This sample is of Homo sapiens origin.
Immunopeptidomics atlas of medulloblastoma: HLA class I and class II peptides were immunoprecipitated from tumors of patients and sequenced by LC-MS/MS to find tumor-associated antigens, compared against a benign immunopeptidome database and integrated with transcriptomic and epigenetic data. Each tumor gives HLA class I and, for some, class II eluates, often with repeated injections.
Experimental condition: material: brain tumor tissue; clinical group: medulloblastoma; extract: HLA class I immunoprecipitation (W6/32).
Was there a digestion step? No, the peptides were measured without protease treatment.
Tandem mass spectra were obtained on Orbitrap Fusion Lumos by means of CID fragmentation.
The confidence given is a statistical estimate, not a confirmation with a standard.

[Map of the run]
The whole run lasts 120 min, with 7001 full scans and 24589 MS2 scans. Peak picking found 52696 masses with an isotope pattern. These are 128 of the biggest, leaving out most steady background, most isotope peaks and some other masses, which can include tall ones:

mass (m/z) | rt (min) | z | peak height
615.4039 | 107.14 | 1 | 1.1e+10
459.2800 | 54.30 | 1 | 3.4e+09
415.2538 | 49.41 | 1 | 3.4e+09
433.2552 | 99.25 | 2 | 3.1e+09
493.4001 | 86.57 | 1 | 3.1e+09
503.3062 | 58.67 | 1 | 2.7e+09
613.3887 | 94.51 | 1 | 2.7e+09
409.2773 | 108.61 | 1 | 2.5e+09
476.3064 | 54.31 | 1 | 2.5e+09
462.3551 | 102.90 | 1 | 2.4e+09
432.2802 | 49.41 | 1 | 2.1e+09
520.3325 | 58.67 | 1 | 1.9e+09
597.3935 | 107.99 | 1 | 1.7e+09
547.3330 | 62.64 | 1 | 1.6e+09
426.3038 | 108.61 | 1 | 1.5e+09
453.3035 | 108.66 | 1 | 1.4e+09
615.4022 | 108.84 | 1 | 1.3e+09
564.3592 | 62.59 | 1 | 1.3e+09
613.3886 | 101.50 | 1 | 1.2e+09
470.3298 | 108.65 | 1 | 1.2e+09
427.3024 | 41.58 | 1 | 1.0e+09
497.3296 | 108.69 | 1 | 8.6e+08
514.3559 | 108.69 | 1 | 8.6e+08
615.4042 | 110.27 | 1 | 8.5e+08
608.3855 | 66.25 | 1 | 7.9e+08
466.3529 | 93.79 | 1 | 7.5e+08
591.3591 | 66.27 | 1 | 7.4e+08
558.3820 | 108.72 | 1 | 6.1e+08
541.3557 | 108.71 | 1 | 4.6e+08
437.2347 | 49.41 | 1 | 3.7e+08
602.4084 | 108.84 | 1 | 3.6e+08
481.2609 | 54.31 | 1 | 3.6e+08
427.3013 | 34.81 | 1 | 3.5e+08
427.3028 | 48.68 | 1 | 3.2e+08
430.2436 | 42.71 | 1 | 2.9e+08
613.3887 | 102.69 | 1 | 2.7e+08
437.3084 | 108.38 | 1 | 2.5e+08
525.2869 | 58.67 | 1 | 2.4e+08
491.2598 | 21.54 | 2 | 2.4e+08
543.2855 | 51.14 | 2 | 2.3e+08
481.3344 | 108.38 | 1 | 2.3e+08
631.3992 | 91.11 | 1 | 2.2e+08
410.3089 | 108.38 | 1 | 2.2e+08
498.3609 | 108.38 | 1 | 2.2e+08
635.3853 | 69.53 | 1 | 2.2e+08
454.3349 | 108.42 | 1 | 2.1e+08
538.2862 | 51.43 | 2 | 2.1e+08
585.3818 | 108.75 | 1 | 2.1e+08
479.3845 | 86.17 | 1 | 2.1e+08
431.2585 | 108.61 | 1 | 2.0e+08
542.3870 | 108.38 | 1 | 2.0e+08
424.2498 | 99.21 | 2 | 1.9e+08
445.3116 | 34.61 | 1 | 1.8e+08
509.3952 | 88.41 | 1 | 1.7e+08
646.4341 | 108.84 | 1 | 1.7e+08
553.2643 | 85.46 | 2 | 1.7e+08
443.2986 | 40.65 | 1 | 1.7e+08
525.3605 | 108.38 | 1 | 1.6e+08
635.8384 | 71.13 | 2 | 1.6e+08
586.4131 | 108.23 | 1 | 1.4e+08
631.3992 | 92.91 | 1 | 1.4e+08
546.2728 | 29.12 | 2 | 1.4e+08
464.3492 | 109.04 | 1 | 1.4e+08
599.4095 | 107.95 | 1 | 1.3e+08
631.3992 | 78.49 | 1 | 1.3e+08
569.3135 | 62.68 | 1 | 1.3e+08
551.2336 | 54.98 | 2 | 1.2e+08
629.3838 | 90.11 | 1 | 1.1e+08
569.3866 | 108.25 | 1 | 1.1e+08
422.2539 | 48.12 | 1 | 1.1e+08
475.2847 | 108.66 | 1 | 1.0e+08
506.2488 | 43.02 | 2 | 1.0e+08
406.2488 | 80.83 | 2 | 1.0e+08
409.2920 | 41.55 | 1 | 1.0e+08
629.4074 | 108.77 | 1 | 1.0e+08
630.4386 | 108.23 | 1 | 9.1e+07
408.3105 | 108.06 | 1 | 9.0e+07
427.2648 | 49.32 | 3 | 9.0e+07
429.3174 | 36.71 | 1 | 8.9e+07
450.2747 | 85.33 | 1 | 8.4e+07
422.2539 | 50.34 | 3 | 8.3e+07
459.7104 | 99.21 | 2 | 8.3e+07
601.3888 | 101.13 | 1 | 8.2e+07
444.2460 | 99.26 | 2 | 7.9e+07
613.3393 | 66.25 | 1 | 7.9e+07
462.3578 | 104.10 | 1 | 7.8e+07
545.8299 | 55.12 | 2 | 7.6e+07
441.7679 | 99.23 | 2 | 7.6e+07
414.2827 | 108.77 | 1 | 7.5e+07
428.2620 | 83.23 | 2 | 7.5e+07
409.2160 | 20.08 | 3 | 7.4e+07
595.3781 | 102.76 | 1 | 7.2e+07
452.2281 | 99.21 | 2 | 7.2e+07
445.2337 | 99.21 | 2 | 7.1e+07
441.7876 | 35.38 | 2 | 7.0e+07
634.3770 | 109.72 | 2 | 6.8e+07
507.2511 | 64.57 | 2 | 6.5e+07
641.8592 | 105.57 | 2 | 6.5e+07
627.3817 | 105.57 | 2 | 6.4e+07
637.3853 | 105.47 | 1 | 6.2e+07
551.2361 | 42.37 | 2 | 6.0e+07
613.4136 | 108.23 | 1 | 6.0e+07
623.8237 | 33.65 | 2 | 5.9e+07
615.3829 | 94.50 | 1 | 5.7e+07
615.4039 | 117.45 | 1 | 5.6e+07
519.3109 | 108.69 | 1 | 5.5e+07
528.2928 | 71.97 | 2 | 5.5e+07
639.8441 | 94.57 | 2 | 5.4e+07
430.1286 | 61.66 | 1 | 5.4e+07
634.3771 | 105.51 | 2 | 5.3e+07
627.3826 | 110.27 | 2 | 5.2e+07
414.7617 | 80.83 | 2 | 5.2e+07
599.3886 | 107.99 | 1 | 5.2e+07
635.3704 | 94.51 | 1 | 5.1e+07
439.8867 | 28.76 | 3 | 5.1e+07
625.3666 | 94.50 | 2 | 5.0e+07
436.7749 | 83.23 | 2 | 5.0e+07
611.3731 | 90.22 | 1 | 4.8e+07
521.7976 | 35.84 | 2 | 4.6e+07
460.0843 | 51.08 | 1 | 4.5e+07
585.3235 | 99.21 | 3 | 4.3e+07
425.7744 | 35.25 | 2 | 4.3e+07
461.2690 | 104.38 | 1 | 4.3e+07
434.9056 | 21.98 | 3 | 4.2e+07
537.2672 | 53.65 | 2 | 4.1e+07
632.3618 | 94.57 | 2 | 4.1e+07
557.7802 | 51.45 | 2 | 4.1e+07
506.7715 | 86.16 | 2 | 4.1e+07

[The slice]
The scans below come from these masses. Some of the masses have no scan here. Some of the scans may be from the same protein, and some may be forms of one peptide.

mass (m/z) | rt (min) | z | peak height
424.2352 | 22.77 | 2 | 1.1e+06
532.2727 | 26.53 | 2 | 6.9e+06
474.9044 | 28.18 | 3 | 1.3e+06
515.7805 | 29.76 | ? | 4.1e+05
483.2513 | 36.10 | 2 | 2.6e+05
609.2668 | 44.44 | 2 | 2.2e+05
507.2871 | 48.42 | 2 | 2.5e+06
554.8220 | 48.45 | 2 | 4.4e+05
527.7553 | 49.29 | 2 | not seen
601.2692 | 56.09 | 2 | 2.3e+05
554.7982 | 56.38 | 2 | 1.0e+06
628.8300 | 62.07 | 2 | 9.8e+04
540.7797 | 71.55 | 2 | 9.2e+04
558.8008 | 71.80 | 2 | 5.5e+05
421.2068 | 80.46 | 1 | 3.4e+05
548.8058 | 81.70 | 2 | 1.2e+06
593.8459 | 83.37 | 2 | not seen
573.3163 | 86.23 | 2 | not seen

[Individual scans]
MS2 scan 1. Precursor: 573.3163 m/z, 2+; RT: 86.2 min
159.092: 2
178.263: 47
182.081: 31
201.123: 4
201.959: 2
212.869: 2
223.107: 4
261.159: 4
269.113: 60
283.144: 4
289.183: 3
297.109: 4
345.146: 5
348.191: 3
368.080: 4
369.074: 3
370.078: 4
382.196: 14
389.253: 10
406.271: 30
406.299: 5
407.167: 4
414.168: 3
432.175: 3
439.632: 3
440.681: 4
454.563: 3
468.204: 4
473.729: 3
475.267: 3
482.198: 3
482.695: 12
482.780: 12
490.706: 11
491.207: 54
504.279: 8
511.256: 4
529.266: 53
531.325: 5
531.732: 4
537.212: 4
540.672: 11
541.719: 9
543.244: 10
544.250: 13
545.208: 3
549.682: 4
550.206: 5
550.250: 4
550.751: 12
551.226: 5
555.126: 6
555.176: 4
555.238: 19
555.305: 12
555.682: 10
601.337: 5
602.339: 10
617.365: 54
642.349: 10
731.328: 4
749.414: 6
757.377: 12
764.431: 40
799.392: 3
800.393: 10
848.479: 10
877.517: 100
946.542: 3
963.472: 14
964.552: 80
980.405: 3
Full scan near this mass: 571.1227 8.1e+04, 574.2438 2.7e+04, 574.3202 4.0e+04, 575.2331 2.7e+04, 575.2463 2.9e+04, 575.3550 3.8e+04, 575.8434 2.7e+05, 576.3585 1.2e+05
Putative IDs: {"KFLDLFLSY": 0.99}
Protein: Ciliogenesis and planar polarity effector 1 (CPLANE1, Q9H799)
Interpreted peaks: 182.081 is y1 | 201.123 is internal-LS | 261.159 is internal-FL | 269.113 is y2 | 348.191 is internal-FLS | 382.196 is y3 | 389.253 is b3 | 482.780 is b8²⁺ | 504.279 is b4 | 511.256 is y4-H2O | 529.266 is y4 | 617.365 is b5 | 642.349 is y5 | 757.377 is y6 | 764.431 is b6 | 877.517 is b7 | 946.542 is b8-H2O | 964.552 is b8

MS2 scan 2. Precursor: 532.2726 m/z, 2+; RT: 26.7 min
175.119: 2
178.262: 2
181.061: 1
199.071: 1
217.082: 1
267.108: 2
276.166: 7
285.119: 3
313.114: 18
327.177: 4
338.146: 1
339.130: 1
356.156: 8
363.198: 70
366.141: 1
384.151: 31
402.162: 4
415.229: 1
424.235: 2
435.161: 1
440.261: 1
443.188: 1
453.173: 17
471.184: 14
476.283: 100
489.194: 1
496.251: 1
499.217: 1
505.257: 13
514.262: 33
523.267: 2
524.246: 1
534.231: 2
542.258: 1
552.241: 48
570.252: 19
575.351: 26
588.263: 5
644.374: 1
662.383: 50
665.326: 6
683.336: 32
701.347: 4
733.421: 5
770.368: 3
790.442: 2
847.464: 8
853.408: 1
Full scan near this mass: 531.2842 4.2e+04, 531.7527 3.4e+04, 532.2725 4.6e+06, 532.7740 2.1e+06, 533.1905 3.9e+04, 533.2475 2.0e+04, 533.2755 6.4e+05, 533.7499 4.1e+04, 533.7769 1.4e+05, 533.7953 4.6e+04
Putative IDs: {"ESGGASVISTR": 0.99}
Protein: SUN domain-containing protein 2 (SUN2, Q9UH99)
Interpreted peaks: 175.119 is y1 | 199.071 is b2-H2O | 217.082 is b2 | 276.166 is y2 | 313.114 is b4-H2O | 363.198 is y3 | 384.151 is b5-H2O | 402.162 is b5 | 415.229 is y9-H2O²⁺ | 424.235 is y9²⁺ | 471.184 is b6-H2O | 476.283 is y4 | 489.194 is b6 | 523.267 is p-H2O²⁺ | 570.252 is b7-H2O | 575.351 is y5 | 588.263 is b7 | 644.374 is y6-H2O | 662.383 is y6 | 683.336 is b8-H2O | 701.347 is b8 | 733.421 is y7 | 770.368 is b9-H2O | 790.442 is y8 | 847.464 is y9

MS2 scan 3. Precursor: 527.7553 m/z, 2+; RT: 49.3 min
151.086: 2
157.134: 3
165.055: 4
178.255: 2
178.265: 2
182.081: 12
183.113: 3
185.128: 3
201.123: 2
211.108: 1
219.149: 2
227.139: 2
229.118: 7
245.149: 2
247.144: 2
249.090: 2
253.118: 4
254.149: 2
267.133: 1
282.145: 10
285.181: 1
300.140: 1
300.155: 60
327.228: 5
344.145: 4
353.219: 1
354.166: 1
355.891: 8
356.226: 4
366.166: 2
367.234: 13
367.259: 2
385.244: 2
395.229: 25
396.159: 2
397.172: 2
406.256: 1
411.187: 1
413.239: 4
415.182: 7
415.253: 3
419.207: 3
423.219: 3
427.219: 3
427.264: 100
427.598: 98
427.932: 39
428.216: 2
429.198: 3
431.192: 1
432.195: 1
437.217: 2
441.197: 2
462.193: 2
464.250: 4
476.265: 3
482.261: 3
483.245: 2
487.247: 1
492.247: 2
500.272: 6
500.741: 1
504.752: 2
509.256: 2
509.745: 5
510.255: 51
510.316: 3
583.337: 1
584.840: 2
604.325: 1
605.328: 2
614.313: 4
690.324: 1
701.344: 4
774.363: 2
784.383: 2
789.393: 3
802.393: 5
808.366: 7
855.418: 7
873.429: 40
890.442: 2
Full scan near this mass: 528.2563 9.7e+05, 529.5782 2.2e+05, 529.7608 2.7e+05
Putative IDs: {"VFMHVSTAY": 0.99}
Protein: Fatty acyl-CoA reductase 1 (FAR1, Q8WVX9)
Interpreted peaks: 182.081 is y1 | 219.149 is a2 | 247.144 is b2 | 253.118 is y2 | 354.166 is y3 | 428.216 is b8-H2O²⁺ | 437.217 is b8²⁺ | 441.197 is y4 | 614.313 is b5 | 701.344 is b6 | 784.383 is b7-H2O | 802.393 is b7 | 808.366 is y7 | 855.418 is b8-H2O | 873.429 is b8

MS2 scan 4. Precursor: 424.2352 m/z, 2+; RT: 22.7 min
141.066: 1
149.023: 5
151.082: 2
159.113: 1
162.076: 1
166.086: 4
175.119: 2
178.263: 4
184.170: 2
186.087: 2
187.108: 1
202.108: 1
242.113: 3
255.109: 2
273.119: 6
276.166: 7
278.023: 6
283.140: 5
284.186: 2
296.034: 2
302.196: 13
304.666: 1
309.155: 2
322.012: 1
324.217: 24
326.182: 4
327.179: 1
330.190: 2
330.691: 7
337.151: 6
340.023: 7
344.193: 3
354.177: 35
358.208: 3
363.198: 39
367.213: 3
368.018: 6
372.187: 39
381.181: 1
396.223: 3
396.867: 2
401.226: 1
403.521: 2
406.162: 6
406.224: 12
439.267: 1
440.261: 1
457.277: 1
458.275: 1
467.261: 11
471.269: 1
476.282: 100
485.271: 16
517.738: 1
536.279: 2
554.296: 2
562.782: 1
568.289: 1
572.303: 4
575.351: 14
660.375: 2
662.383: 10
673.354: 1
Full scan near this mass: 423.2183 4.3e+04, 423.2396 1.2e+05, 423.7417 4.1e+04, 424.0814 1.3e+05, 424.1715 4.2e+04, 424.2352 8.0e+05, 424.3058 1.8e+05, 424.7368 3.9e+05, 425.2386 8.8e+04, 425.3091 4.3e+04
Against scan 2, the neutral mass is about 216.07 Da lighter. The peaks in common include that scan's y1, y2, y3, y4, y5 and y6. Moved by the same mass: scan 2's b5 to 186.087 (b3 here), b6 to 273.119 (b4 here), b7 to 372.187 (b5 here), b8 to 485.271 (b6 here).
Putative IDs: {"GGASVISTR": 0.99}
Protein: SUN domain-containing protein 2 (SUN2, Q9UH99)
Interpreted peaks: 159.113 is internal-SV-CO | 175.119 is y1 | 186.087 is b3 | 187.108 is internal-SV | 255.109 is b4-H2O | 273.119 is b4 | 276.166 is y2 | 344.193 is a5 | 354.177 is b5-H2O | 358.208 is y7-H2O²⁺ | 363.198 is y3 | 367.213 is y7²⁺ | 372.187 is b5 | 457.277 is a6 | 458.275 is y4-H2O | 467.261 is b6-H2O | 476.282 is y4 | 485.271 is b6 | 554.296 is b7-H2O | 572.303 is b7 | 575.351 is y5 | 662.383 is y6 | 673.354 is b8

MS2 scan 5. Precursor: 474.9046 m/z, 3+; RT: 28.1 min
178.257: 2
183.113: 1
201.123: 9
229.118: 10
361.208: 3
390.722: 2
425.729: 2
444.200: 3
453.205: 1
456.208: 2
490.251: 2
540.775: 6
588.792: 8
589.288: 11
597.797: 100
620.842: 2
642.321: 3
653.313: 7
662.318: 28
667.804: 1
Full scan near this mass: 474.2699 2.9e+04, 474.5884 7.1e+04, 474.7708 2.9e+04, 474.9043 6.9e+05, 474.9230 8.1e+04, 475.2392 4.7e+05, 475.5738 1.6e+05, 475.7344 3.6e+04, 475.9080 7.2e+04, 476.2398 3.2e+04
Putative IDs: {"VENTEENRRLY": 0.99}
Protein: Fructose-bisphosphate aldolase C (ALDOC, P09972)
Interpreted peaks: 201.123 is a2 | 229.118 is b2 | 361.208 is y5²⁺ | 425.729 is y6²⁺ | 490.251 is y7²⁺ | 540.775 is y8²⁺ | 588.792 is y9-H2O²⁺ | 589.288 is y9-NH3²⁺ | 597.797 is y9²⁺ | 653.313 is y10-H2O²⁺ | 662.318 is y10²⁺

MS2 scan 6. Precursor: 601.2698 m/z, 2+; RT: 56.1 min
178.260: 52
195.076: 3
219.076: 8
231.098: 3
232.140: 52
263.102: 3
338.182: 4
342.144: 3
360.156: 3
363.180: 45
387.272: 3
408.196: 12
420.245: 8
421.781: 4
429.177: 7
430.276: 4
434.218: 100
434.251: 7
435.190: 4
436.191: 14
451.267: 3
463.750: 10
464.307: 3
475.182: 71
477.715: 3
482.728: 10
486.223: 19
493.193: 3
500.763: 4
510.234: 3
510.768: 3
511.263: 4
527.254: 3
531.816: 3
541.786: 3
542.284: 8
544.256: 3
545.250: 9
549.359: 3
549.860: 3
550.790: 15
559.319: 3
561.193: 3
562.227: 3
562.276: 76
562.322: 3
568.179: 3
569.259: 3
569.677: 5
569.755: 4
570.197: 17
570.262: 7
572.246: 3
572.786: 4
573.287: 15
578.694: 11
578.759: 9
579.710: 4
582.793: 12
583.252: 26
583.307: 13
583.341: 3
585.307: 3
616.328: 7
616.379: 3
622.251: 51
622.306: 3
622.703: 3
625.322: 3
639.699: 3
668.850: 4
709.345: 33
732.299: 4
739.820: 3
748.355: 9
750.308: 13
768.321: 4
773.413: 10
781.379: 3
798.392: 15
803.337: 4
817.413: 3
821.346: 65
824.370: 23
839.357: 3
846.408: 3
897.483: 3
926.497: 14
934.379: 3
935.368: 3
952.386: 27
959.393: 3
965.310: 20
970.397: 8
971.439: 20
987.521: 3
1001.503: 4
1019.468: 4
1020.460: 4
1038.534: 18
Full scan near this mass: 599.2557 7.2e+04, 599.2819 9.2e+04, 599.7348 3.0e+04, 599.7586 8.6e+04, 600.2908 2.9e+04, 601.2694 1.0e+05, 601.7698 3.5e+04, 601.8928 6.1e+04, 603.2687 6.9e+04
Putative IDs: {"ETFDFQAMGR": 0.99}
Protein: Cytoplasmic dynein 1 heavy chain 1 (DYNC1H1, Q14204)
Interpreted peaks: 231.098 is b2 | 232.140 is y2 | 263.102 is internal-FD | 360.156 is b3-H2O | 363.180 is y3 | 434.218 is y4 | 475.182 is b4-H2O | 477.715 is y8-NH3²⁺ | 486.223 is y8²⁺ | 493.193 is b4 | 545.250 is y5-NH3 | 562.276 is y5 | 622.251 is b5-H2O | 709.345 is y6 | 750.308 is b6-H2O | 768.321 is b6 | 821.346 is b7-H2O | 824.370 is y7 | 839.357 is b7 | 952.386 is b8-H2O | 970.397 is b8 | 971.439 is y8

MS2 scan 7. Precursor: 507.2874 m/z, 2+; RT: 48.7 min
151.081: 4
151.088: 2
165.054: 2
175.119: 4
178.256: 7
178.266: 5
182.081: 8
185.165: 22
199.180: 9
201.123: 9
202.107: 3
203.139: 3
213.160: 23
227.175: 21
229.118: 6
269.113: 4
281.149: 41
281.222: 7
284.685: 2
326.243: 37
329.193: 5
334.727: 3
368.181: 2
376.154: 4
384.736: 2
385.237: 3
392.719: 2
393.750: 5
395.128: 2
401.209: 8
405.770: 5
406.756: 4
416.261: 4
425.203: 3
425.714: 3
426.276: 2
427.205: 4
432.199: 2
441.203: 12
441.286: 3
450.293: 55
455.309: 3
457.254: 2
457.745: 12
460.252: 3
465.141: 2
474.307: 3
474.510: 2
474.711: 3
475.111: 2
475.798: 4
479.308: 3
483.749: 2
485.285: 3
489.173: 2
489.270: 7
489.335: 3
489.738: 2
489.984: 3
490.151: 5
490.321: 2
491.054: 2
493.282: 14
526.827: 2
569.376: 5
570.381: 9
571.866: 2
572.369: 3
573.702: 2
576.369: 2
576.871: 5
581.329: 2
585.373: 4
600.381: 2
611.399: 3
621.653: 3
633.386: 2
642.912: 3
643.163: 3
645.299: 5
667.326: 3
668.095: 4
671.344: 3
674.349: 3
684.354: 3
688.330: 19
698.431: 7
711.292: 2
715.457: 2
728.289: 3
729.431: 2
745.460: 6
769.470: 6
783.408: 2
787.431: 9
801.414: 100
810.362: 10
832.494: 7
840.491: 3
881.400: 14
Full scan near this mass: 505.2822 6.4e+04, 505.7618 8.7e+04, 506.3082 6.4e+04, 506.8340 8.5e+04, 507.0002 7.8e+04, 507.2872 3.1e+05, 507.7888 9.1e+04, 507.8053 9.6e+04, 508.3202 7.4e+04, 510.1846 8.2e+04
Putative IDs: {"LVLGKAYSY": 0.95}
Protein: Transmembrane protein 39B (TMEM39B, Q9GZU3)
Interpreted peaks: 182.081 is y1 | 185.165 is a2 | 213.160 is b2 | 269.113 is y2 | 326.243 is b3 | 401.209 is y7²⁺ | 688.330 is y6 | 745.460 is b7 | 783.408 is y7-H2O | 801.414 is y7 | 832.494 is b8

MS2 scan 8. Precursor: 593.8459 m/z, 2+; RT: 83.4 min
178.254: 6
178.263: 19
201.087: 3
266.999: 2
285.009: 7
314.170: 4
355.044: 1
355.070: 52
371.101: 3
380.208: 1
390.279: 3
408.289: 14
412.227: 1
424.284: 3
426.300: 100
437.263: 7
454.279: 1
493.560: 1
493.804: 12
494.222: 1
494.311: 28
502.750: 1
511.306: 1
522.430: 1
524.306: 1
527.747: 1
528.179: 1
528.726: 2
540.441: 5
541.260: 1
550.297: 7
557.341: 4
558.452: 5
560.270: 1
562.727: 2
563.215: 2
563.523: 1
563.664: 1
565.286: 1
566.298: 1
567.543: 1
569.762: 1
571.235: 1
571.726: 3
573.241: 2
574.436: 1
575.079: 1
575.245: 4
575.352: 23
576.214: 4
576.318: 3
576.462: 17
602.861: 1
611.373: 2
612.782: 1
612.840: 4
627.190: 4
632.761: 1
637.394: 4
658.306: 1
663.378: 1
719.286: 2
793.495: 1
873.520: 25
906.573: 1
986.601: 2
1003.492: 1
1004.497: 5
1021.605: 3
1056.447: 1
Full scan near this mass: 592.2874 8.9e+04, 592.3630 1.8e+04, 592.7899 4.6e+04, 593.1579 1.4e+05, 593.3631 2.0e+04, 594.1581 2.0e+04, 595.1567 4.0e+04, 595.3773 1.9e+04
Putative IDs: {"AELPLIRLDF": 0.99}
Protein: DISP complex protein LRCH3 (LRCH3, Q96II8)
Interpreted peaks: 201.087 is b2 | 314.170 is b3 | 437.263 is y7²⁺ | 493.804 is y8²⁺ | 511.306 is b9²⁺ | 524.306 is b5 | 550.297 is y4 | 637.394 is b6 | 663.378 is y5 | 793.495 is b7 | 873.520 is y7 | 906.573 is b8 | 986.601 is y8 | 1021.605 is b9

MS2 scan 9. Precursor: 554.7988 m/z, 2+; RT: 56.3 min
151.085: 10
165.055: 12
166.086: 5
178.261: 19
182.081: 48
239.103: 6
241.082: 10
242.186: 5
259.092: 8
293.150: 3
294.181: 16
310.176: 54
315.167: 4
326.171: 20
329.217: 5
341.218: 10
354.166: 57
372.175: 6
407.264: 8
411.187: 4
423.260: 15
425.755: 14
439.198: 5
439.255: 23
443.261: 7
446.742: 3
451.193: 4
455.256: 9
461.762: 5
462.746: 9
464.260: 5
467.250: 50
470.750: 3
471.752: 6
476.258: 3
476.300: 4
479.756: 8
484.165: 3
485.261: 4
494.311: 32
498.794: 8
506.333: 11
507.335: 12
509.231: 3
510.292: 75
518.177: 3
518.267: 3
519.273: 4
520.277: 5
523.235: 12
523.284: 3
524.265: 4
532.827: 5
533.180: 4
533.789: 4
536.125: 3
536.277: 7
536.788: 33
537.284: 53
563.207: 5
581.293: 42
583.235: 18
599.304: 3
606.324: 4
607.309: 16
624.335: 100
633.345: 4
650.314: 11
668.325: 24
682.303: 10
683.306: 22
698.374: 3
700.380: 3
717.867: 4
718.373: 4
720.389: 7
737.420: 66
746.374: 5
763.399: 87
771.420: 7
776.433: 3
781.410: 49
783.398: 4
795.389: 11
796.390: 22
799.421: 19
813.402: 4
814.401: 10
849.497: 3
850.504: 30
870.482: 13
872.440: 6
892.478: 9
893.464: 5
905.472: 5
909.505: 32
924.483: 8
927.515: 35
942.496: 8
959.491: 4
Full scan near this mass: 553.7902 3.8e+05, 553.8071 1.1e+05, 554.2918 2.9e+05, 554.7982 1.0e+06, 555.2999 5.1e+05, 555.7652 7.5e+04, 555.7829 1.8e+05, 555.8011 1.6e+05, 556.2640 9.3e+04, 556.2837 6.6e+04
Putative IDs: {"EEILNSLKY": 0.99}
Protein: Glutathione peroxidase 1 (GPX1, P07203) (or a close relative)
Interpreted peaks: 182.081 is y1 | 241.082 is b2-H2O | 242.186 is internal-LK | 259.092 is b2 | 293.150 is y2-NH3 | 310.176 is y2 | 315.167 is internal-LNS | 329.217 is internal-SLK | 341.218 is internal-ILN | 354.166 is b3-H2O | 372.175 is b3 | 423.260 is y3 | 425.755 is y7²⁺ | 443.261 is internal-NSLK | 455.256 is b8-H2O²⁺ | 464.260 is b8²⁺ | 467.250 is b4-H2O | 485.261 is b4 | 510.292 is y4 | 581.293 is b5-H2O | 599.304 is b5 | 606.324 is y5-H2O | 607.309 is y5-NH3 | 624.335 is y5 | 668.325 is b6-H2O | 720.389 is y6-NH3 | 737.420 is y6 | 771.420 is a7 | 781.410 is b7-H2O | 799.421 is b7 | 850.504 is y7 | 909.505 is b8-H2O | 927.515 is b8

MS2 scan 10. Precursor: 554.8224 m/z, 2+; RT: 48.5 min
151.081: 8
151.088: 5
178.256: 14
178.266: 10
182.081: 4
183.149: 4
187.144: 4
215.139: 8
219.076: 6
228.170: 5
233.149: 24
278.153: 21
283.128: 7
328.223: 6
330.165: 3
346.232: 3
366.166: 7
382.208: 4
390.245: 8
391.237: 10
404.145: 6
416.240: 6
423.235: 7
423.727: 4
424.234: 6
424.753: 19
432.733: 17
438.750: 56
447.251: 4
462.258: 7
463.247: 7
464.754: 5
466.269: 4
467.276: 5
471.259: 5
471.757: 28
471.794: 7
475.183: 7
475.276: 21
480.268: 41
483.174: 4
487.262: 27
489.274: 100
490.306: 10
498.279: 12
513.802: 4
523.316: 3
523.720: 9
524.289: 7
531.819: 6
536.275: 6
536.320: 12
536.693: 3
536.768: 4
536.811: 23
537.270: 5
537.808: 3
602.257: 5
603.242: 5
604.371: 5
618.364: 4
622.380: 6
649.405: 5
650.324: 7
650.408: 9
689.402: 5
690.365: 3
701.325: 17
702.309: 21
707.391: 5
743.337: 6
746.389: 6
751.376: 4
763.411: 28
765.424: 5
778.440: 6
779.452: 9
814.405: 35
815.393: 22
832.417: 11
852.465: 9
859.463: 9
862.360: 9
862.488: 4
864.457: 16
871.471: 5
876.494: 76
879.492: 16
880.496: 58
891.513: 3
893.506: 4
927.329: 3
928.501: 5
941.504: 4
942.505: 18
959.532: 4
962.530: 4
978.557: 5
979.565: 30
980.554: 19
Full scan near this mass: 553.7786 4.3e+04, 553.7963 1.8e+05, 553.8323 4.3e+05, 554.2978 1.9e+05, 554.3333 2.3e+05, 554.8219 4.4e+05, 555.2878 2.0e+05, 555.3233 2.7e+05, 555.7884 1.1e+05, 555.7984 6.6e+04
Putative IDs: {"KSRDYLLTL": 0.99}
Protein: Transmembrane protein 39B (TMEM39B, Q9GZU3)
Interpreted peaks: 215.139 is y2-H2O | 233.149 is y2 | 328.223 is y3-H2O | 346.232 is y3 | 382.208 is b6²⁺ | 438.750 is b7²⁺ | 480.268 is b8-H2O²⁺ | 487.262 is b4 | 489.274 is b8²⁺ | 604.371 is y5-H2O | 622.380 is y5 | 650.324 is b5 | 746.389 is b6-NH3 | 763.411 is b6 | 859.463 is b7-NH3 | 876.494 is b7 | 893.506 is y7 | 959.532 is b8-H2O | 962.530 is y8-H2O
Likely interfering peptide: KVTELLRTF (2+), giving 228.170 is b2 | 423.235 is y3 | 536.320 is y4 | 649.405 is y5 | 778.440 is y6 | 879.492 is y7 | 978.557 is y8

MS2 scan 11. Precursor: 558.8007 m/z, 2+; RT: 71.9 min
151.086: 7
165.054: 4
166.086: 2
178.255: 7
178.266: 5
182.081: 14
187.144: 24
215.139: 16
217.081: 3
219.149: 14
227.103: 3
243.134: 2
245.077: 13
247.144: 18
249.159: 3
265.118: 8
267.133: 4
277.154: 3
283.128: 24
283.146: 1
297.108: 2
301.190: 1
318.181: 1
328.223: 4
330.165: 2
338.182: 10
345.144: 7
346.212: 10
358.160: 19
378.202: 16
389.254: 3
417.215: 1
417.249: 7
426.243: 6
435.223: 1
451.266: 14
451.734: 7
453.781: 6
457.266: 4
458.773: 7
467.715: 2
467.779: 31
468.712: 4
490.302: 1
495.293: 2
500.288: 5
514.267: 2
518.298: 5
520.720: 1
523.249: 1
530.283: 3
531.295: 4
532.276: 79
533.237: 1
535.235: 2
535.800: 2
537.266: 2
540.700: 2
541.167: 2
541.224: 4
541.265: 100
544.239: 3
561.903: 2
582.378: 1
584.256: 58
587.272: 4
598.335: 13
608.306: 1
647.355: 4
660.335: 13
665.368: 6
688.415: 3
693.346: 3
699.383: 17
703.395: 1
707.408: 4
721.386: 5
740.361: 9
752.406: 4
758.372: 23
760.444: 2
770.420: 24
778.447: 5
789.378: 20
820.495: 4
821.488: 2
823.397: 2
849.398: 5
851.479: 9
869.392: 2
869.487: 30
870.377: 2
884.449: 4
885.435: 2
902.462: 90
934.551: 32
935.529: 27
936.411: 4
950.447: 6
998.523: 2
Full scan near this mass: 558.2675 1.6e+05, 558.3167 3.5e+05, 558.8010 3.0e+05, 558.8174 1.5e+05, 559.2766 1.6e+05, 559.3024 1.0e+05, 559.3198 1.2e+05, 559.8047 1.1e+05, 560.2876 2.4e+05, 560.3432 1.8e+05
Putative IDs: {"TLLELHLDY": 0.99}
Protein: Asporin (ASPN, Q9BXN1)
Interpreted peaks: 182.081 is y1 | 187.144 is a2 | 215.139 is b2 | 297.108 is y2 | 328.223 is b3 | 451.734 is y7²⁺ | 457.266 is b4 | 660.335 is y5 | 707.408 is b6 | 789.378 is y6 | 820.495 is b7 | 884.449 is y7-H2O | 902.462 is y7 | 935.529 is b8
Likely interfering peptide: VFVATFLRY (2+), giving 247.144 is b2 | 338.182 is y2 | 346.212 is b3 | 417.249 is b4 | 451.266 is y3 | 518.298 is b5 | 598.335 is y4 | 665.368 is b6 | 699.383 is y5 | 770.420 is y6 | 778.447 is b7 | 869.487 is y7 | 934.551 is b8

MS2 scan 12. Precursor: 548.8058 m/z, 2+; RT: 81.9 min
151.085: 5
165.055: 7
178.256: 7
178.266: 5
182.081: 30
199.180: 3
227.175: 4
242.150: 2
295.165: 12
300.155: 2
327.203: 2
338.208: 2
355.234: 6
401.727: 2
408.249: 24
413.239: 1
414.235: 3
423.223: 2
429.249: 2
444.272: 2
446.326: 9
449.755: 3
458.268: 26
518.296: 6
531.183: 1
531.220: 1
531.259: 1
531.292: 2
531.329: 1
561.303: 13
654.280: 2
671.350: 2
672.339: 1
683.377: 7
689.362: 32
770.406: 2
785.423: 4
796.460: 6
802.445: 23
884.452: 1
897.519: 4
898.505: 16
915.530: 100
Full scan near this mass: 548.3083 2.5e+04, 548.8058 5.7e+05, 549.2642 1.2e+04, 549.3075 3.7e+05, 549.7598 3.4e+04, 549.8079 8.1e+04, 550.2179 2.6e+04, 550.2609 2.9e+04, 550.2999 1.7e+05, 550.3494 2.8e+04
Putative IDs: {"LVNSFQLLY": 0.99}
Protein: Delta(14)-sterol reductase LBR (LBR, Q14739)
Interpreted peaks: 182.081 is y1 | 199.180 is internal-LL-CO | 227.175 is internal-LL | 242.150 is internal-QL | 295.165 is y2 | 327.203 is b3 | 355.234 is internal-QLL | 408.249 is y3 | 414.235 is b4 | 518.296 is y4-H2O | 561.303 is b5 | 671.350 is b6-H2O | 672.339 is b6-NH3 | 683.377 is y5 | 689.362 is b6 | 770.406 is y6 | 785.423 is b7-NH3 | 802.445 is b7 | 884.452 is y7 | 897.519 is b8-H2O | 898.505 is b8-NH3 | 915.530 is b8

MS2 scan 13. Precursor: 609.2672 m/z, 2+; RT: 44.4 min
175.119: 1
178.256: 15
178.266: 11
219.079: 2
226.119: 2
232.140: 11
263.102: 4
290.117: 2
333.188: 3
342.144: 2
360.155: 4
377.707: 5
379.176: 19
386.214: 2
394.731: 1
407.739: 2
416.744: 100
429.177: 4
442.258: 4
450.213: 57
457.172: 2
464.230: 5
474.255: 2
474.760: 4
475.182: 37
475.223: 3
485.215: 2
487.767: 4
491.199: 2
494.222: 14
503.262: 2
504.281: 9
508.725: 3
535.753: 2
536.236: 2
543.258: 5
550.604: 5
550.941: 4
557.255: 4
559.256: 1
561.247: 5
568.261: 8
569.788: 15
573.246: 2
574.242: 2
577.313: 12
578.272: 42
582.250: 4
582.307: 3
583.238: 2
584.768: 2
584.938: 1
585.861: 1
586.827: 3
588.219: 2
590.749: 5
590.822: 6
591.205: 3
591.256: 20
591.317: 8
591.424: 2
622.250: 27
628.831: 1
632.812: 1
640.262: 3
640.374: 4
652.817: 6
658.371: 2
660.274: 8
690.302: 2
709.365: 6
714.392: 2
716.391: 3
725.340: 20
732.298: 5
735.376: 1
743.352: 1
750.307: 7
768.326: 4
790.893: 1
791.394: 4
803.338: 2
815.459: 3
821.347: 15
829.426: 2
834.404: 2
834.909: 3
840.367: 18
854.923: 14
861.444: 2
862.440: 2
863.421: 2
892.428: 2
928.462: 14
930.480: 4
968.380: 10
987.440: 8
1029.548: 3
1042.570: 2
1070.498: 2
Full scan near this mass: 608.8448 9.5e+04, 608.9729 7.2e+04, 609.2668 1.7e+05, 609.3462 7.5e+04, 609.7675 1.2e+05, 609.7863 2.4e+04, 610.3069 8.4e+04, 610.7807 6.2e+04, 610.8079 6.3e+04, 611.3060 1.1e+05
Relative to scan 6, the neutral mass is about 15.99 Da heavier. Shared peaks include that scan's b6 and y2. Moved by the same mass: that scan's y3 to 379.176, y4 to 450.213, y5 to 578.272, y6 to 725.340, y7 to 840.367.
Putative IDs: {"ETFDFQAM[Oxidation]GR": 0.99}
Protein: Cytoplasmic dynein 1 heavy chain 1 (DYNC1H1, Q14204)
Interpreted peaks: 175.119 is y1 | 219.079 is internal-AM[Oxidation] | 232.140 is y2 | 263.102 is internal-FD | 360.155 is b3-H2O | 379.176 is y3 | 386.214 is y4-CH4SO | 450.213 is y4 | 475.182 is b4-H2O | 485.215 is y8-H2O²⁺ | 494.222 is y8²⁺ | 536.236 is y9-NH3²⁺ | 561.247 is y5-NH3 | 578.272 is y5 | 622.250 is b5-H2O | 640.262 is b5 | 725.340 is y6 | 750.307 is b6-H2O | 768.326 is b6 | 821.347 is b7-H2O | 840.367 is y7 | 968.380 is b8-H2O | 987.440 is y8
Likely interfering peptide: AVVDVRIGMTR (2+), giving 464.230 is y4 | 577.313 is y5 | 640.374 is b6 | 1042.570 is b10

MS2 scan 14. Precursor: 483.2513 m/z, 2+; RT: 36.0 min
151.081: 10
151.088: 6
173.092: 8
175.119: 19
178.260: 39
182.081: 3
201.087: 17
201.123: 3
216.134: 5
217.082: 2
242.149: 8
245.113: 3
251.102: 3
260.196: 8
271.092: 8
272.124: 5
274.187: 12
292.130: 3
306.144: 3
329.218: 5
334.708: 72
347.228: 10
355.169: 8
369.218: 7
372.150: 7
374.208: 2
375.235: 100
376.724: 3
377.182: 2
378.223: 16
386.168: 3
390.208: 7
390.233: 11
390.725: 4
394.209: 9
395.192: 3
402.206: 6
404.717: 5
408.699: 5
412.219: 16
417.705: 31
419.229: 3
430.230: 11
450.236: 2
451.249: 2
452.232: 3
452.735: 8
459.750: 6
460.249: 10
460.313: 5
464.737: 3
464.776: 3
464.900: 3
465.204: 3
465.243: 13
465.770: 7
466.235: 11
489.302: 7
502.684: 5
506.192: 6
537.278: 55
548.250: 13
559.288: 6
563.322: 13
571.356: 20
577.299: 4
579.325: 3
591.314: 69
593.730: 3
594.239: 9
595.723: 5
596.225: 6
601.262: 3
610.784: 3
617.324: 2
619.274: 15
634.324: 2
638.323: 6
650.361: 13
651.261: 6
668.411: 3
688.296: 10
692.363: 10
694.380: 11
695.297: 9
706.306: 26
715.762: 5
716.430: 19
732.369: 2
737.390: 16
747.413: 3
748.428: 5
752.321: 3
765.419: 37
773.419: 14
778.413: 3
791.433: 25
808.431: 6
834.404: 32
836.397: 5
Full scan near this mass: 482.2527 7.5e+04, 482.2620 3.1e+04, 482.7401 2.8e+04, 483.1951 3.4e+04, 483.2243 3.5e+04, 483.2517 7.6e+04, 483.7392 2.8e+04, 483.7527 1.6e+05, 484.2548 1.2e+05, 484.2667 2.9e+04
Putative IDs: {"AEASM[Oxidation]ISKL": 0.99}
Protein: Cullin-1 (CUL1, Q13616)
Interpreted peaks: 173.092 is a2 | 201.087 is b2 | 260.196 is y2 | 272.124 is b3 | 329.218 is y3-H2O | 347.228 is y3 | 374.208 is y7-H2O²⁺ | 408.699 is b8-H2O²⁺ | 417.705 is b8²⁺ | 460.313 is y4 | 506.192 is b5 | 601.262 is b6-H2O | 619.274 is b6 | 688.296 is b7-H2O | 694.380 is y6 | 706.306 is b7 | 747.413 is y7-H2O | 765.419 is y7 | 834.404 is b8

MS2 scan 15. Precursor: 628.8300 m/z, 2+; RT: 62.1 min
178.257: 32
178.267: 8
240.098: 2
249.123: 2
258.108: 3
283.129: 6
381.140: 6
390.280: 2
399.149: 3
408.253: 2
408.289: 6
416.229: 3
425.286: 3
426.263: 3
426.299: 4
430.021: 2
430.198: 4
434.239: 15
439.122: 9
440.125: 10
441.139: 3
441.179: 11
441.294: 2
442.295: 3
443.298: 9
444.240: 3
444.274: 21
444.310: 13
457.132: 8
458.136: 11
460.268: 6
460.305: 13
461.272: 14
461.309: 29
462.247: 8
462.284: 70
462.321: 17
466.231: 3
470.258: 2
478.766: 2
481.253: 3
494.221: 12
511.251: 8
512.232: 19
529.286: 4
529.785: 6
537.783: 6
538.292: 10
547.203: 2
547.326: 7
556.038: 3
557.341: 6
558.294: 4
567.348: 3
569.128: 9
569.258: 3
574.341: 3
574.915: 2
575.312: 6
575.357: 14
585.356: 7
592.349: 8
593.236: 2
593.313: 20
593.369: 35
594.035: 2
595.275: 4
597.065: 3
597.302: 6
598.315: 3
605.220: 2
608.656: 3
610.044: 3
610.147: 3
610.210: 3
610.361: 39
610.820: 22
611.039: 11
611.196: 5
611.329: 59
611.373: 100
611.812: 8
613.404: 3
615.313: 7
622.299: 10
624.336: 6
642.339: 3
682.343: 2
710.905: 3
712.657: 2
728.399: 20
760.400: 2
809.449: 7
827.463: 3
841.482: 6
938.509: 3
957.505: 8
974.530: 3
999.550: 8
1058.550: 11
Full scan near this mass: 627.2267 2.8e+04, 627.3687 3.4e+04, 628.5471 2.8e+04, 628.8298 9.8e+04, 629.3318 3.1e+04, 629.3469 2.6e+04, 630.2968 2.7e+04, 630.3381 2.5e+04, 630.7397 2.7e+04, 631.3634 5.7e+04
Putative IDs: {"QEGTLLGKFTY": 0.99}
Protein: SUN domain-containing protein 2 (SUN2, Q9UH99)
Interpreted peaks: 240.098 is b2-H2O | 258.108 is b2 | 283.129 is y2 | 399.149 is b4-NH3 | 430.198 is y3 | 478.766 is b9-H2O²⁺ | 511.251 is b5-H2O | 512.232 is b5-NH3 | 529.286 is b10-H2O²⁺ | 529.785 is b10-NH3²⁺ | 538.292 is b10²⁺ | 558.294 is y4 | 597.302 is y5-H2O | 615.313 is y5 | 624.336 is b6-H2O | 682.343 is b7-NH3 | 728.399 is y6 | 809.449 is b8-H2O | 827.463 is b8 | 841.482 is y7 | 957.505 is b9-NH3 | 974.530 is b9 | 999.550 is y9 | 1058.550 is b10-NH3

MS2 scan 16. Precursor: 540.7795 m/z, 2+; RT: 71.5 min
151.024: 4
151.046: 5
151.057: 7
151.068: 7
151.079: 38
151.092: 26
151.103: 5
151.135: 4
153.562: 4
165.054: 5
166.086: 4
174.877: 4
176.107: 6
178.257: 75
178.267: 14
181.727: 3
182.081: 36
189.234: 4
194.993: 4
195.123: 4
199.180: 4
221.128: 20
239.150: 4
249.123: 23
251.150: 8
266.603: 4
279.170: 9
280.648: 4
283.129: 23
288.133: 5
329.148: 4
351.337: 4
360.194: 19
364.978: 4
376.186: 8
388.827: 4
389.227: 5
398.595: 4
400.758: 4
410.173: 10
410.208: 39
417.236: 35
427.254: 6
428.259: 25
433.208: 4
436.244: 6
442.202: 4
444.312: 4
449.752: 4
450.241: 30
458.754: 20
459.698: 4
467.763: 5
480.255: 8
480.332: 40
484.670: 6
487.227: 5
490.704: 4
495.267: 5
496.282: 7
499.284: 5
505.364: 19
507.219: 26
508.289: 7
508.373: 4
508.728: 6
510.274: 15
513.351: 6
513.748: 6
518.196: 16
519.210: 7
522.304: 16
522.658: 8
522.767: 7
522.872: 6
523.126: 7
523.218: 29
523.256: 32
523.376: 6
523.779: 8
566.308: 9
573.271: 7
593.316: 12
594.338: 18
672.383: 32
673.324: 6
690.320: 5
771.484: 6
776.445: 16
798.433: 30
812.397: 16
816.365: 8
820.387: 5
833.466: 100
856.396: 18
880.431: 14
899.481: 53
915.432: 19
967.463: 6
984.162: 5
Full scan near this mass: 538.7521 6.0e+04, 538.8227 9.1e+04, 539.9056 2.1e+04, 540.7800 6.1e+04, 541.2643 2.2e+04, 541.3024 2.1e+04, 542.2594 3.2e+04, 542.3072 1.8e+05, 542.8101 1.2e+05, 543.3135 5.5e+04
Putative IDs: {"HLPFVGFTY": 0.95}
Protein: Serine/threonine-protein kinase MRCK alpha (CDC42BPA, Q5VT25) (or a close relative)
Interpreted peaks: 182.081 is y1 | 251.150 is b2 | 283.129 is y2 | 450.241 is b8²⁺ | 487.227 is y4 | 495.267 is b4 | 594.338 is b5 | 798.433 is b7 | 812.397 is y7-H2O | 899.481 is b8
Likely interfering peptide: FTGPLRPFF (2+), giving 166.086 is y1 | 249.123 is b2 | 410.208 is y3 | 566.308 is y4 | 672.383 is b6 | 776.445 is y6 | 833.466 is y7

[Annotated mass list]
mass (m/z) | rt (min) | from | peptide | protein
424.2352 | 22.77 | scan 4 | GGASVISTR | SUN2
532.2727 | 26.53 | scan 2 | ESGGASVISTR | SUN2
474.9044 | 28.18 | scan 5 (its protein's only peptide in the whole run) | VENTEENRRLY | ALDOC (rests on one peptide)
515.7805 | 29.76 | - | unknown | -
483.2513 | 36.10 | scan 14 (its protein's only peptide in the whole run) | AEASM[Oxidation]ISKL | CUL1 (rests on one peptide)
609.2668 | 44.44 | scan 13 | ETFDFQAM[Oxidation]GR | DYNC1H1
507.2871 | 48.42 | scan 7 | LVLGKAYSY | TMEM39B
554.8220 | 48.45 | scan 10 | KSRDYLLTL | TMEM39B
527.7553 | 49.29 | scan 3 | VFMHVSTAY | FAR1
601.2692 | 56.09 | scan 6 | ETFDFQAMGR | DYNC1H1
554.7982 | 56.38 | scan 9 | EEILNSLKY | GPX1 (or a close relative)
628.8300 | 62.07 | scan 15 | QEGTLLGKFTY | SUN2
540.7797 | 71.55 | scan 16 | HLPFVGFTY | CDC42BPA (or a close relative)
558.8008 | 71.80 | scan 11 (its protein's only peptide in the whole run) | TLLELHLDY | ASPN (rests on one peptide)
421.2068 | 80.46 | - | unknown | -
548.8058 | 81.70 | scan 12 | LVNSFQLLY | LBR
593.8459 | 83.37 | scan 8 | AELPLIRLDF | LRCH3
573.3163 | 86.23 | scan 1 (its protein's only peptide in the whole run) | KFLDLFLSY | CPLANE1 (rests on one peptide)

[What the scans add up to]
- Scans 2, 4 and 15: 3 peptides of SUN domain-containing protein 2 (SUN2, Q9UH99). These scans cover residues 552-562 and 657-667 of its 717 residues.
- Scans 7 and 10: 2 peptides of Transmembrane protein 39B (TMEM39B, Q9GZU3). These scans cover residues 234-242 and 471-479 of its 492 residues.